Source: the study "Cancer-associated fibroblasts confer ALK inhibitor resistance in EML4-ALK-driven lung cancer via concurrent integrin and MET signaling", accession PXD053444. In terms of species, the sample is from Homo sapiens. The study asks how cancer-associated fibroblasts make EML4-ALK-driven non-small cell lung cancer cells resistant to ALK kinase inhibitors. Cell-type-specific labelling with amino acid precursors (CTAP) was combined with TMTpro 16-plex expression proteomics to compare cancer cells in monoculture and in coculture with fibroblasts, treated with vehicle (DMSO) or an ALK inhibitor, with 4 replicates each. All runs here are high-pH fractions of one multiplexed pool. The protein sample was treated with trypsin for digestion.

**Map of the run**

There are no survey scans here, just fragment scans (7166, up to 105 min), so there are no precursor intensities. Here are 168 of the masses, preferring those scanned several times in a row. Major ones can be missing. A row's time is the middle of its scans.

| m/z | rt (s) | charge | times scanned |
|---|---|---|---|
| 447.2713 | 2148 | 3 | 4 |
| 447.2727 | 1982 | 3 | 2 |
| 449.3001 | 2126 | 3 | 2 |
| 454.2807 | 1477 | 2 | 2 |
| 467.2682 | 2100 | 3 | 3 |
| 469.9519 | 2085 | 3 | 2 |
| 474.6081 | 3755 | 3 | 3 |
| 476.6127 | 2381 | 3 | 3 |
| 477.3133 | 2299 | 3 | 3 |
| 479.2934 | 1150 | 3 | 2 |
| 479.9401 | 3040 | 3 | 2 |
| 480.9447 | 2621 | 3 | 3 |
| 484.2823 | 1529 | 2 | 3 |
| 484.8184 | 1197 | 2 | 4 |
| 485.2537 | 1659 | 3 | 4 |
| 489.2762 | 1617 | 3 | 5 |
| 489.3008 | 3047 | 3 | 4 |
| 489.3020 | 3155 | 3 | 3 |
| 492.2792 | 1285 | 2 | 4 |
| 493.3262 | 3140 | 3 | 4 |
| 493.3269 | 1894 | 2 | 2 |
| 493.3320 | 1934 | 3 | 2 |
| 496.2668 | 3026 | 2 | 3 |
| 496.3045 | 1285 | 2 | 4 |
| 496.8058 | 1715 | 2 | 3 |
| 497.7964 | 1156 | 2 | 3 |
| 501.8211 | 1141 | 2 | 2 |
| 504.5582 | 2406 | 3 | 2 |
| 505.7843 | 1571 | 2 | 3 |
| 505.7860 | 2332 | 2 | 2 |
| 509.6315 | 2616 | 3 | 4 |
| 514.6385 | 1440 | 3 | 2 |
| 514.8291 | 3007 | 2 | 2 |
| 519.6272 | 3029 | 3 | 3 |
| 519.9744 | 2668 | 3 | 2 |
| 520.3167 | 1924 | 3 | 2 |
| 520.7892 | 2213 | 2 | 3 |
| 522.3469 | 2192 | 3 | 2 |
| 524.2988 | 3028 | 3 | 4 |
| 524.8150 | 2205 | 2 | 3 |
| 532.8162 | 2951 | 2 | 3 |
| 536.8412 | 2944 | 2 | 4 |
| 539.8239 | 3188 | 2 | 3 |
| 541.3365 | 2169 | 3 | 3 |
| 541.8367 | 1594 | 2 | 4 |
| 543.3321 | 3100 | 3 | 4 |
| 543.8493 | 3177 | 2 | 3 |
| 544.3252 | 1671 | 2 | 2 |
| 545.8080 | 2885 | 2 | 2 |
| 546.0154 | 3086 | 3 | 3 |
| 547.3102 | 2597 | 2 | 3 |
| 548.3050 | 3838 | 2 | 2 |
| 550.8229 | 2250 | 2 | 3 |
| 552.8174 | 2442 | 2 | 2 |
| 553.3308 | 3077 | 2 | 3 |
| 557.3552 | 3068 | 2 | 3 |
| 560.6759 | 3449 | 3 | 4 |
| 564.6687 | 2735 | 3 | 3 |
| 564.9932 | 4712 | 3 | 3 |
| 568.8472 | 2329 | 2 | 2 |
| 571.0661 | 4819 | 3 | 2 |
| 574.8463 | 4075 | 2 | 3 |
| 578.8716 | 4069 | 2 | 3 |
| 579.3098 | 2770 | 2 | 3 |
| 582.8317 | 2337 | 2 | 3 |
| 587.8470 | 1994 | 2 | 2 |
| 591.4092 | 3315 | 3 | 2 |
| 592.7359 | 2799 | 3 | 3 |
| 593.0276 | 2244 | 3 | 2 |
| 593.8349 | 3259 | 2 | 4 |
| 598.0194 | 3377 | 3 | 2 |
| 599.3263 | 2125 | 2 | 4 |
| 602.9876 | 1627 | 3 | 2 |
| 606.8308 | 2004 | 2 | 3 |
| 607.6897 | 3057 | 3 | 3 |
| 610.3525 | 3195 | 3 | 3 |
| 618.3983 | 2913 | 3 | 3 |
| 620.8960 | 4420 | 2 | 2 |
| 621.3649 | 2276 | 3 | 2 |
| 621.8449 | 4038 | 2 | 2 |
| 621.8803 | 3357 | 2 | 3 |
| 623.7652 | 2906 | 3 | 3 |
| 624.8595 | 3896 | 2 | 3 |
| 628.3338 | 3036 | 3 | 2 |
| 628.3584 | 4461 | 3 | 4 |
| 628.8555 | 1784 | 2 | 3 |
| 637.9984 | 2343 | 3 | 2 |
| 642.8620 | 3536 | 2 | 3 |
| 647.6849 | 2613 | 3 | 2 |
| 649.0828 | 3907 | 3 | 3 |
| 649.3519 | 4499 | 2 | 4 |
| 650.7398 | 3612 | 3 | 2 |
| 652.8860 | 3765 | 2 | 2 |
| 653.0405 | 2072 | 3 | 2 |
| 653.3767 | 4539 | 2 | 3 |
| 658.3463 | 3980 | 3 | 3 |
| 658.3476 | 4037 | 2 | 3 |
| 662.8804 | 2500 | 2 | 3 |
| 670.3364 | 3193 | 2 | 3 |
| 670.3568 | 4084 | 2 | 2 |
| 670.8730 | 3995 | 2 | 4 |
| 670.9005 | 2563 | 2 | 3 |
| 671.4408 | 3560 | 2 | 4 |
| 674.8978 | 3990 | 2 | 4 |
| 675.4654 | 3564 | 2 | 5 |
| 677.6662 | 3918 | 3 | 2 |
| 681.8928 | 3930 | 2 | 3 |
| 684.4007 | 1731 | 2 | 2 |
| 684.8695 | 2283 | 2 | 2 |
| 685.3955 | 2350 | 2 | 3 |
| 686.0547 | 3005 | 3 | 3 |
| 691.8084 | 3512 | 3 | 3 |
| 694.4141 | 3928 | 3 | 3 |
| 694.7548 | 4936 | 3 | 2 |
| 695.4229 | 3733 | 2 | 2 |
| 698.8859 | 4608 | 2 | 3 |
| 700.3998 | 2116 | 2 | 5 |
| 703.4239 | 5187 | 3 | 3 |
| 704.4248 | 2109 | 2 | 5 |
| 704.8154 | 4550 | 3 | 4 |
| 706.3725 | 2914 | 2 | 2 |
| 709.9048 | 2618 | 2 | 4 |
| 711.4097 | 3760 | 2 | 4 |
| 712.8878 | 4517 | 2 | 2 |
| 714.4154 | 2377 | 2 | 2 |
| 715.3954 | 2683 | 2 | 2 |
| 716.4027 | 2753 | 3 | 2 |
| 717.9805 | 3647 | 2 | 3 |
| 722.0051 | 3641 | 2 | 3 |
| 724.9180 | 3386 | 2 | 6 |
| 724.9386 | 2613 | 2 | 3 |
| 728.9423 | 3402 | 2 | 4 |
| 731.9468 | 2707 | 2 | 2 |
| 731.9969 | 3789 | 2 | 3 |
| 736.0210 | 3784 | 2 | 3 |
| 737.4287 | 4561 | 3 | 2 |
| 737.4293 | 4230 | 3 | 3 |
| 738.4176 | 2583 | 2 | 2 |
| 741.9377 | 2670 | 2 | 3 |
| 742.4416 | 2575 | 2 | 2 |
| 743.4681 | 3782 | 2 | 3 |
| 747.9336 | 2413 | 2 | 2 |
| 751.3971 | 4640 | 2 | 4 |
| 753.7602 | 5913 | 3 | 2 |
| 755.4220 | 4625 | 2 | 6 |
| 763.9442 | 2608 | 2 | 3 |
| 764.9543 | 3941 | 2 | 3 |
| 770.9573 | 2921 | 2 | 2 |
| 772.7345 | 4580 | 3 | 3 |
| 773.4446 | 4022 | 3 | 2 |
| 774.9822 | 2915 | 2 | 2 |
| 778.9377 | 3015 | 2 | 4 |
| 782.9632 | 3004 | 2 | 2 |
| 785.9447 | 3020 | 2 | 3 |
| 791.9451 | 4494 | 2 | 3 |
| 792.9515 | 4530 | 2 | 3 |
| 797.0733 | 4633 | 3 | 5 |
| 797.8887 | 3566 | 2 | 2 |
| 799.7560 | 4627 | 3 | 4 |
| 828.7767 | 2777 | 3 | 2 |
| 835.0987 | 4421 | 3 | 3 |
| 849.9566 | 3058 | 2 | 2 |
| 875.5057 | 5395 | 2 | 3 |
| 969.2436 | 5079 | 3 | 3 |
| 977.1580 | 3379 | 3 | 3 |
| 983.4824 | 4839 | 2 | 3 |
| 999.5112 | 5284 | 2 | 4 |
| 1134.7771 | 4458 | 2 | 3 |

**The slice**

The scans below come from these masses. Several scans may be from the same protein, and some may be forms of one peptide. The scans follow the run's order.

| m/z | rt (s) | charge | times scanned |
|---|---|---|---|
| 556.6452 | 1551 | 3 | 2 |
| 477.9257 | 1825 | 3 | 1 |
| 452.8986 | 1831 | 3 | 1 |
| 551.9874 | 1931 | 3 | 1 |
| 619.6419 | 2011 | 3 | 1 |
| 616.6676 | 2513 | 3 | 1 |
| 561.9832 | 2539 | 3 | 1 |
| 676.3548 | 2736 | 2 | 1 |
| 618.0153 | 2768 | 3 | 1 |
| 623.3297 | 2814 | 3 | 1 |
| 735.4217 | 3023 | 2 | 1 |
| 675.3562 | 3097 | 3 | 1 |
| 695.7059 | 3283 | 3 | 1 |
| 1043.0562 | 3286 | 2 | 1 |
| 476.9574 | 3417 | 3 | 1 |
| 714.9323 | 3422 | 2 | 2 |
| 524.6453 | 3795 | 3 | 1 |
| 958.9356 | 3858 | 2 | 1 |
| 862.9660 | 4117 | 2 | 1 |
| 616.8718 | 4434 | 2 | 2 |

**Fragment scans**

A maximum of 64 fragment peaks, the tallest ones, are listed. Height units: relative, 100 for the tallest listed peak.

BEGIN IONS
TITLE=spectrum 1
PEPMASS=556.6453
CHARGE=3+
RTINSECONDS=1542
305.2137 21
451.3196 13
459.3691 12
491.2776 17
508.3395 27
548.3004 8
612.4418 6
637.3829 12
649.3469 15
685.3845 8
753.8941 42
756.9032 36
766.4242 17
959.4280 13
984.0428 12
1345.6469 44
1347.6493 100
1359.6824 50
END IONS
Annotated peaks:
451.3196  y1
508.3395  y2
637.3829  y3
766.4242  y4
491.2776  b2
548.3004  b3
649.3469  b4
305.2137  tag ion
Top candidate: [+304.2071]-GEGTPREEGK[+304.2071]
Confidence in the match: 0.99
Source protein: Zinc finger CCCH domain-containing protein 18 (ZC3H18, Q86VM9)

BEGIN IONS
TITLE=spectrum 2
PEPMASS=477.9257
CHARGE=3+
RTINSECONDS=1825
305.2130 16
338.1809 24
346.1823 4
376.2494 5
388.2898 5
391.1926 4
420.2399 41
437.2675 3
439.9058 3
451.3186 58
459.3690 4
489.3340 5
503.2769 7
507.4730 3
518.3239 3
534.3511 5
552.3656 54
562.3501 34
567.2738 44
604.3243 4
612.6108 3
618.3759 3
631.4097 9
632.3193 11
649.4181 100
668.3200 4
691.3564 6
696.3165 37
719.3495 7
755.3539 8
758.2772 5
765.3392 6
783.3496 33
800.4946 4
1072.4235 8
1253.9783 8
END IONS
Annotated peaks:
451.3186  y1
552.3656  y2
649.4181  y3
338.1809  y6^3+
420.2399  b1
567.2738  b2
696.3165  b3
783.3496  b4
534.3511  y2-H2O
631.4097  y3-H2O
503.2769  b2-CH4SO
632.3193  b3-CH4SO
719.3495  b4-CH4SO
765.3392  b4-H2O
668.3200  a3
755.3539  a4
305.2130  tag ion
Top candidate: [+304.2071]-DM[+15.9949]ESPTK[+304.2071]
Confidence in the match: 0.99
Source protein: Microtubule-associated protein 4 (MAP4, P27816)

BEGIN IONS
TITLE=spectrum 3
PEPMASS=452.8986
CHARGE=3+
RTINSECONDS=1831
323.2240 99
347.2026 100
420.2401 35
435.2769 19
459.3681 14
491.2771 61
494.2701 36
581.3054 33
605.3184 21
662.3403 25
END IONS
Annotated peaks:
347.2026  y3
494.2701  y4
581.3054  y5
420.2401  b1
491.2771  b2
605.3184  b3
662.3403  b4
Top candidate: [+304.2071]-DANGNSFATR
Confidence in the match: 0.99
Source protein: Small ribosomal subunit protein eS4, X isoform (RPS4X, P62701) (or a close relative)

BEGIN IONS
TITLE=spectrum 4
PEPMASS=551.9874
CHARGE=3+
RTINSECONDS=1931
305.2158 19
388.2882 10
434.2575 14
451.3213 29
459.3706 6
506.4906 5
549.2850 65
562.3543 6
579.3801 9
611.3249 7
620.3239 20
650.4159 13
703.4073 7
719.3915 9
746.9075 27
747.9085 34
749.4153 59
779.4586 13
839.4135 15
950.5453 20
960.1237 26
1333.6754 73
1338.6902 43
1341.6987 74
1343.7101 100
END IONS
Annotated peaks:
451.3213  y1
579.3801  y2
650.4159  y3
779.4586  y4
434.2575  b1
549.2850  b2
620.3239  b3
719.3915  b4
562.3543  y2-NH3
305.2158  tag ion
Top candidate: [+304.2071]-EDAVREAQK[+304.2071]
Confidence in the match: 0.99
Source protein: Vigilin (HDLBP, Q00341)

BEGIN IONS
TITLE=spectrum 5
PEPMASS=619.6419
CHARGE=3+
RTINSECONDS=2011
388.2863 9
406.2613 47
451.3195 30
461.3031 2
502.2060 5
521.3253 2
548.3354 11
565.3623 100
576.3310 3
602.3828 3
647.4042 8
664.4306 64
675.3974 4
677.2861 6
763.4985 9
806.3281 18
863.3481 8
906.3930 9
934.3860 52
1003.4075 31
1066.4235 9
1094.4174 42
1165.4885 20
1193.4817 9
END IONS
Annotated peaks:
451.3195  y1
565.3623  y2
664.4306  y3
763.4985  y4
677.2861  b5
806.3281  b6
863.3481  b7
934.3860  b8
1094.4174  b9
1193.4817  b10
548.3354  y2-NH3
647.4042  y3-NH3
906.3930  a8
1066.4235  a9
1165.4885  a10
Top candidate: C[+57.0215]SRC[+57.0215]LEGAC[+57.0215]VVNK[+304.2071]
Confidence in the match: 0.99
Source protein: Prolow-density lipoprotein receptor-related protein 1 (LRP1, Q07954)

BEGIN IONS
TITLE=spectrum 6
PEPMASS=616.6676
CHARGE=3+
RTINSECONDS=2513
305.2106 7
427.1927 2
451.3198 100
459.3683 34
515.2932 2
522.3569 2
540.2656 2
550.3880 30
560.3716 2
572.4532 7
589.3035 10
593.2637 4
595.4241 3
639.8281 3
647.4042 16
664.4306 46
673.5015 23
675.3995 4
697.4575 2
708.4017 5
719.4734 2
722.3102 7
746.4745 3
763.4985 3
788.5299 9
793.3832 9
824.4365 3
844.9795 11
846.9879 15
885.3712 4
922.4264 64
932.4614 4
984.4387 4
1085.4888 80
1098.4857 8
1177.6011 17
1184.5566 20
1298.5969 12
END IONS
Annotated peaks:
451.3198  y1
550.3880  y2
664.4306  y3
763.4985  y4
824.4365  y11^2+
515.2932  b5
793.3832  b7
922.4264  b8
1085.4888  b9
1184.5566  b10
1298.5969  b11
647.4042  y3-NH3
746.4745  y4-NH3
Top candidate: TVASRYDEYVNVK[+304.2071]
Confidence in the match: 0.99
Source protein: Programmed cell death 6-interacting protein (PDCD6IP, Q8WUM4)

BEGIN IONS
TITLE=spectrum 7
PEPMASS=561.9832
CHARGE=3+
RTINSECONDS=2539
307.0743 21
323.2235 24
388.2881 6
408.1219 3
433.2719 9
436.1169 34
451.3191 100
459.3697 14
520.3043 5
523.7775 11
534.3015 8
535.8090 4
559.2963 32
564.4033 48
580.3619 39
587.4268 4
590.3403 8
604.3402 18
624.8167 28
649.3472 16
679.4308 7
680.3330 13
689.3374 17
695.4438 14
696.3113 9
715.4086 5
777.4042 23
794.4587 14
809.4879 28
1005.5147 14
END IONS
Annotated peaks:
451.3191  y1
580.3619  y2
679.4308  y3
794.4587  y4
433.2719  b1
520.3043  b2
649.3472  b3
777.4042  b4
1005.5147  b6
Top candidate: [+304.2071]-QSEQLDVEK[+304.2071]
Confidence in the match: 0.99
Source protein: GRIP and coiled-coil domain-containing protein 2 (GCC2, Q8IWJ2)

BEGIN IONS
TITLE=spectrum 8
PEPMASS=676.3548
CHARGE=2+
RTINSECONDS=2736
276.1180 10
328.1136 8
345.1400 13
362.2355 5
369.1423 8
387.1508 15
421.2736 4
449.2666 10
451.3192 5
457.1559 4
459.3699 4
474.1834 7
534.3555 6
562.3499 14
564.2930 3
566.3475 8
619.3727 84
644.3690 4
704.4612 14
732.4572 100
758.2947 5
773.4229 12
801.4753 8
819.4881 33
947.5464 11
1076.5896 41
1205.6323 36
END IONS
Annotated peaks:
276.1180  y2
362.2355  b1
449.2666  b2
562.3499  b3
619.3727  b4
732.4572  b5
819.4881  b6
947.5464  b7
1076.5896  b8
1205.6323  b9
387.1508  y3-H2O
801.4753  b6-H2O
421.2736  a2
534.3555  a3
704.4612  a5
345.1400  internal-SQE
474.1834  internal-SQEE
Top candidate: [+304.2071]-GSLGISQEEQ
Confidence in the match: 0.99
Source protein: Maspardin (SPG21, Q9NZD8)

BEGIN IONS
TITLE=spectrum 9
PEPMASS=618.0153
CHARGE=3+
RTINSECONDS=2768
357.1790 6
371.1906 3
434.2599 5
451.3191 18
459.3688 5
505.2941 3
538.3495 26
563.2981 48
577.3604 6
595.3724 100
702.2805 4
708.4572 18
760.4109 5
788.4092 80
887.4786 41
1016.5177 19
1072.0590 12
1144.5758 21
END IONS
Annotated peaks:
451.3191  y1
538.3495  y2
595.3724  y3
708.4572  y4
434.2599  b1
563.2981  b2
788.4092  b4
887.4786  b5
1016.5177  b6
1144.5758  b7
577.3604  y3-H2O
760.4109  a4
357.1790  internal-QVE
371.1906  internal-EQL
Top candidate: [+304.2071]-EEPQVEQLGSK[+304.2071]
Confidence in the match: 0.99
Source protein: Uncharacterized protein C6orf47 (C6orf47, O95873)

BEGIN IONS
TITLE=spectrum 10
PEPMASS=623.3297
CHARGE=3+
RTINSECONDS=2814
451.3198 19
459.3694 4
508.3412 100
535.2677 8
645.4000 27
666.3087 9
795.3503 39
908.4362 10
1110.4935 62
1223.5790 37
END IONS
Annotated peaks:
451.3198  y1
508.3412  y2
645.4000  y3
535.2677  b2
666.3087  b3
795.3503  b4
908.4362  b5
1110.4935  b7
1223.5790  b8
Top candidate: [+304.2071]-DDMELSDLHGK[+304.2071]
Confidence in the match: 0.99
Source protein: Pyruvate dehydrogenase phosphatase regulatory subunit, mitochondrial (PDPR, Q8NCN5)

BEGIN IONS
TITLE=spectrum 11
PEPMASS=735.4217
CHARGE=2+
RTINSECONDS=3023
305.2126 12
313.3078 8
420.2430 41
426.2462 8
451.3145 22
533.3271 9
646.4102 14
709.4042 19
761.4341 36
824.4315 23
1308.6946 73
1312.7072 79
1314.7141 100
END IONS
Annotated peaks:
451.3145  y1
709.4042  y3
824.4315  y4
420.2430  b1
533.3271  b2
646.4102  b3
761.4341  b4
305.2126  tag ion
Top candidate: [+304.2071]-DILDEEK[+304.2071]
Confidence in the match: 0.99
Source protein: HEAT repeat-containing protein 1 (HEATR1, Q9H583)

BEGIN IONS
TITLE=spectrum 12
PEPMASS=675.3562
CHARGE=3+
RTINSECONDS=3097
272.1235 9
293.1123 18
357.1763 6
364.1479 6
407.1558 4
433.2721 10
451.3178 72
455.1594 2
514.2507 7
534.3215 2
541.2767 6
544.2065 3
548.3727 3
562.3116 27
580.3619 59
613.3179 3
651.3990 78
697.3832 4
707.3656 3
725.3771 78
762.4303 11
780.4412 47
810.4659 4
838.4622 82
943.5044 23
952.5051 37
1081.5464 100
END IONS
Annotated peaks:
451.3178  y1
580.3619  y2
651.3990  y3
780.4412  y4
943.5044  y5
433.2721  b1
562.3116  b2
725.3771  b3
838.4622  b4
952.5051  b5
1081.5464  b6
762.4303  y4-H2O
707.3656  b3-H2O
534.3215  a2
697.3832  a3
810.4659  a4
293.1123  internal-EY
357.1763  internal-LNE
364.1479  internal-YEA
407.1558  internal-NEY
Top candidate: [+304.2071]-QEYLNEYEAEK[+304.2071]
Confidence in the match: 0.99
Source protein: SWI/SNF-related matrix-associated actin-dependent regulator of chromatin subfamily E member 1 (SMARCE1, Q969G3)

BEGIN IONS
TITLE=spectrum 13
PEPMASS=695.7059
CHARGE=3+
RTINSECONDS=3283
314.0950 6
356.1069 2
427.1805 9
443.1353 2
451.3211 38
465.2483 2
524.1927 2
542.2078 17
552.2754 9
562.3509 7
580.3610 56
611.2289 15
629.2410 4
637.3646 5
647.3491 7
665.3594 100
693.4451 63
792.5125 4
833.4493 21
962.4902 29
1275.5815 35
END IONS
Annotated peaks:
451.3211  y1
580.3610  y2
693.4451  y3
792.5125  y4
465.2483  b1
552.2754  b2
665.3594  b3
833.4493  b5
962.4902  b6
562.3509  y2-H2O
647.3491  b3-H2O
1275.5815  b9-H2O
637.3646  a3
427.1805  internal-PAEE
542.2078  internal-PAEED
629.2410  internal-PAEEDS
Top candidate: [+304.2071]-C[+57.0215]SLPAEEDSVLEK[+304.2071]
Confidence in the match: 0.99
Source protein: Microtubule-associated protein 4 (MAP4, P27816)

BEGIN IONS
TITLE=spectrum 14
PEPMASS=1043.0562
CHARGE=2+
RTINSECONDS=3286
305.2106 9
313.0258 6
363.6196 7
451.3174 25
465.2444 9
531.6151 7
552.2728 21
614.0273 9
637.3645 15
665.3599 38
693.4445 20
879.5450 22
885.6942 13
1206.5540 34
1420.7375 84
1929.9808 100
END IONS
The same neutral mass as scan 13, in a different charge state and at about the same time. Recurring here: that scan's b1, b2, b3, y1 and y3.
Annotated peaks:
451.3174  y1
693.4445  y3
879.5450  y5
1420.7375  y10
465.2444  b1
552.2728  b2
665.3599  b3
1206.5540  b8
637.3645  a3
305.2106  tag ion
Top candidate: [+304.2071]-C[+57.0215]SLPAEEDSVLEK[+304.2071]
Confidence in the match: 0.99
Source protein: Microtubule-associated protein 4 (MAP4, P27816)

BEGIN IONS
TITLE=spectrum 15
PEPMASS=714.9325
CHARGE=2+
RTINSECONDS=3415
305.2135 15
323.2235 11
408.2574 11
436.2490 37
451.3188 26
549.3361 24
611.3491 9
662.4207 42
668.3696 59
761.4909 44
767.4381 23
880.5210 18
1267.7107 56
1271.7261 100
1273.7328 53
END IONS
Annotated peaks:
451.3188  y1
611.3491  y2
668.3696  y3
767.4381  y4
880.5210  y5
436.2490  b1
549.3361  b2
662.4207  b3
761.4909  b4
408.2574  a1
305.2135  tag ion
Top candidate: [+304.2071]-MLLVGC[+57.0215]K[+304.2071]
Confidence in the match: 0.99
Source protein: Rho-related GTP-binding protein RhoE (RND3, P61587)

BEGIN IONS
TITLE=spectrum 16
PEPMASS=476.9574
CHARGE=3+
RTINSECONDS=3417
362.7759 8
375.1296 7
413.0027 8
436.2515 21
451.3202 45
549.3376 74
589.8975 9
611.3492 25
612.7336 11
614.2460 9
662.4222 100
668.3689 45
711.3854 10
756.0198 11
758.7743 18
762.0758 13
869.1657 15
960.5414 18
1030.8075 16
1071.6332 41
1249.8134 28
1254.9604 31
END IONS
The same neutral mass as scan 15, in a different charge state and at about the same time. The peaks in common include that scan's b1, b2, b3, y1, y2 and y3.
Annotated peaks:
451.3202  y1
611.3492  y2
668.3689  y3
436.2515  b1
549.3376  b2
662.4222  b3
960.5414  b6-H2O
Top candidate: [+304.2071]-MLLVGC[+57.0215]K[+304.2071]
Confidence in the match: 0.99
Source protein: Rho-related GTP-binding protein RhoE (RND3, P61587)

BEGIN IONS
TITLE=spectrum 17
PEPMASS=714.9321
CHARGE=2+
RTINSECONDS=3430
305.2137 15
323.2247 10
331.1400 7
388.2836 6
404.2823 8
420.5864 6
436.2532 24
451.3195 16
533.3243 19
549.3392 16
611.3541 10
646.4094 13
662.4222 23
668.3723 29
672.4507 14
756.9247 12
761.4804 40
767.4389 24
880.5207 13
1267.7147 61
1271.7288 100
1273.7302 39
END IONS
The same neutral mass as scan 16, at another charge and at about the same time. The peaks in common include that scan's b1, b2, b3, y1, y2 and y3.
Annotated peaks:
451.3195  y1
611.3541  y2
668.3723  y3
767.4389  y4
880.5207  y5
436.2532  b1
549.3392  b2
662.4222  b3
305.2137  tag ion
Top candidate: [+304.2071]-MLLVGC[+57.0215]K[+304.2071]
Confidence in the match: 0.99
Source protein: Rho-related GTP-binding protein RhoE (RND3, P61587)

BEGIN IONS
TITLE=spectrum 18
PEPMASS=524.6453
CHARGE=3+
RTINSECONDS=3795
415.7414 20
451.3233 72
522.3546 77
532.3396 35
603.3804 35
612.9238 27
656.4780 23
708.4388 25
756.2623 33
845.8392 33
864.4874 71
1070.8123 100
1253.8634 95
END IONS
Annotated peaks:
451.3233  y1
522.3546  y2
708.4388  y3
532.3396  b2
603.3804  b3
864.4874  b5
Top candidate: [+304.2071]-INAFNWAK[+304.2071]
Confidence in the match: 0.99
Source protein: FERM, ARHGEF and pleckstrin domain-containing protein 1 (FARP1, Q9Y4F1)

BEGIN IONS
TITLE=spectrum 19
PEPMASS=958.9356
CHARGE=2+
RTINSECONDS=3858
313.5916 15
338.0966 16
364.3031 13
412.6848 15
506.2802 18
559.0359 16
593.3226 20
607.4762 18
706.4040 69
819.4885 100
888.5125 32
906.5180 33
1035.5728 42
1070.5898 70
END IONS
Annotated peaks:
593.3226  b3
706.4040  b4
819.4885  b5
906.5180  b6
888.5125  b6-H2O
1035.5728  b7-H2O
Top candidate: [+304.2071]-NSSLLSFDNEDENE
Confidence in the match: 0.90
Source protein: Uncharacterized protein KIAA1143 (KIAA1143, Q96AT1)

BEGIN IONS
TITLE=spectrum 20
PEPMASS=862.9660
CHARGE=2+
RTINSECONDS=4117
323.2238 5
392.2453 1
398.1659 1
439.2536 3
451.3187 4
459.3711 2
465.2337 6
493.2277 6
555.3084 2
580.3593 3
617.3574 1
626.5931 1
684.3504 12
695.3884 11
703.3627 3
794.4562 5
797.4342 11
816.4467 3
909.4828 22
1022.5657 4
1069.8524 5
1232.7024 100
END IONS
Annotated peaks:
451.3187  y1
580.3593  y2
695.3884  y3
794.4562  y4
909.4828  y5
1022.5657  y6
1232.7024  y8
493.2277  b4
703.3627  b6
816.4467  b7
465.2337  a4
439.2536  internal-PLLD
Top candidate: TDYIPLLDVDEK[+304.2071]
Confidence in the match: 0.99
Source protein: Microtubule-associated protein 4 (MAP4, P27816)

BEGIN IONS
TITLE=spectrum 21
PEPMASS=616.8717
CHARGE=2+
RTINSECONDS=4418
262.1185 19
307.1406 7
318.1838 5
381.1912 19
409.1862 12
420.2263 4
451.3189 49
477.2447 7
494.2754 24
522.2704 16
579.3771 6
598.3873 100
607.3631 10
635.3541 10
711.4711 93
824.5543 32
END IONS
Annotated peaks:
451.3189  y1
598.3873  y2
711.4711  y3
824.5543  y4
262.1185  b3
409.1862  b4
522.2704  b5
635.3541  b6
381.1912  a4
494.2754  a5
607.3631  a6
Top candidate: GFGFILFK[+304.2071]
Confidence in the match: 0.99
Source protein: Heterogeneous nuclear ribonucleoprotein A/B (HNRNPAB, Q99729)

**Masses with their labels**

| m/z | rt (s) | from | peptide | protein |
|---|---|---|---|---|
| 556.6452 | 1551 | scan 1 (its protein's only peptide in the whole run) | [+304.2071]-GEGTPREEGK[+304.2071] | ZC3H18 (rests on one peptide) |
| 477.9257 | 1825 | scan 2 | [+304.2071]-DM[+15.9949]ESPTK[+304.2071] | MAP4 |
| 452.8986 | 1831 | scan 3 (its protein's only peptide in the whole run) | [+304.2071]-DANGNSFATR | RPS4X (or a close relative) (rests on one peptide) |
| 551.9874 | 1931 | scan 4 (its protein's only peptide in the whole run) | [+304.2071]-EDAVREAQK[+304.2071] | HDLBP (rests on one peptide) |
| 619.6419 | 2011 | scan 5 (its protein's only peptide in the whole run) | C[+57.0215]SRC[+57.0215]LEGAC[+57.0215]VVNK[+304.2071] | LRP1 (rests on one peptide) |
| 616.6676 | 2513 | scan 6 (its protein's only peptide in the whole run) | TVASRYDEYVNVK[+304.2071] | PDCD6IP (rests on one peptide) |
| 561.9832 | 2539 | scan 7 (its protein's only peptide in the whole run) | [+304.2071]-QSEQLDVEK[+304.2071] | GCC2 (rests on one peptide) |
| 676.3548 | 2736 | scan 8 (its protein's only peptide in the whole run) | [+304.2071]-GSLGISQEEQ | SPG21 (rests on one peptide) |
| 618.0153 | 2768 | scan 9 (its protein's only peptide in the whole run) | [+304.2071]-EEPQVEQLGSK[+304.2071] | C6orf47 (rests on one peptide) |
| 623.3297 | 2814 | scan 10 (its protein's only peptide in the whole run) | [+304.2071]-DDMELSDLHGK[+304.2071] | PDPR (rests on one peptide) |
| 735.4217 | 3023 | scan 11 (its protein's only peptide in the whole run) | [+304.2071]-DILDEEK[+304.2071] | HEATR1 (rests on one peptide) |
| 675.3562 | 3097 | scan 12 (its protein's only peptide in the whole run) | [+304.2071]-QEYLNEYEAEK[+304.2071] | SMARCE1 (rests on one peptide) |
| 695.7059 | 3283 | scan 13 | [+304.2071]-C[+57.0215]SLPAEEDSVLEK[+304.2071] | MAP4 |
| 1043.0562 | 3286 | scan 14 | [+304.2071]-C[+57.0215]SLPAEEDSVLEK[+304.2071] | MAP4 |
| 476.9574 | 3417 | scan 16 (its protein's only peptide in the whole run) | [+304.2071]-MLLVGC[+57.0215]K[+304.2071] | RND3 (rests on one peptide) |
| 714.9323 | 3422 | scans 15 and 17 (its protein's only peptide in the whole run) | [+304.2071]-MLLVGC[+57.0215]K[+304.2071] | RND3 (rests on one peptide) |
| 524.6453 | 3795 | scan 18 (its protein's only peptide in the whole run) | [+304.2071]-INAFNWAK[+304.2071] | FARP1 (rests on one peptide) |
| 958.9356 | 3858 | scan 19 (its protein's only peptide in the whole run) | [+304.2071]-NSSLLSFDNEDENE | KIAA1143 (rests on one peptide) |
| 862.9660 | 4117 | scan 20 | TDYIPLLDVDEK[+304.2071] | MAP4 |
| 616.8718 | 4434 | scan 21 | GFGFILFK[+304.2071] | HNRNPAB |

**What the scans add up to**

- Scans 2, 13, 14 and 20: 3 peptides of Microtubule-associated protein 4 (MAP4, P27816). These scans cover residues 45-56, 277-283 and 635-647 of its 1152 residues.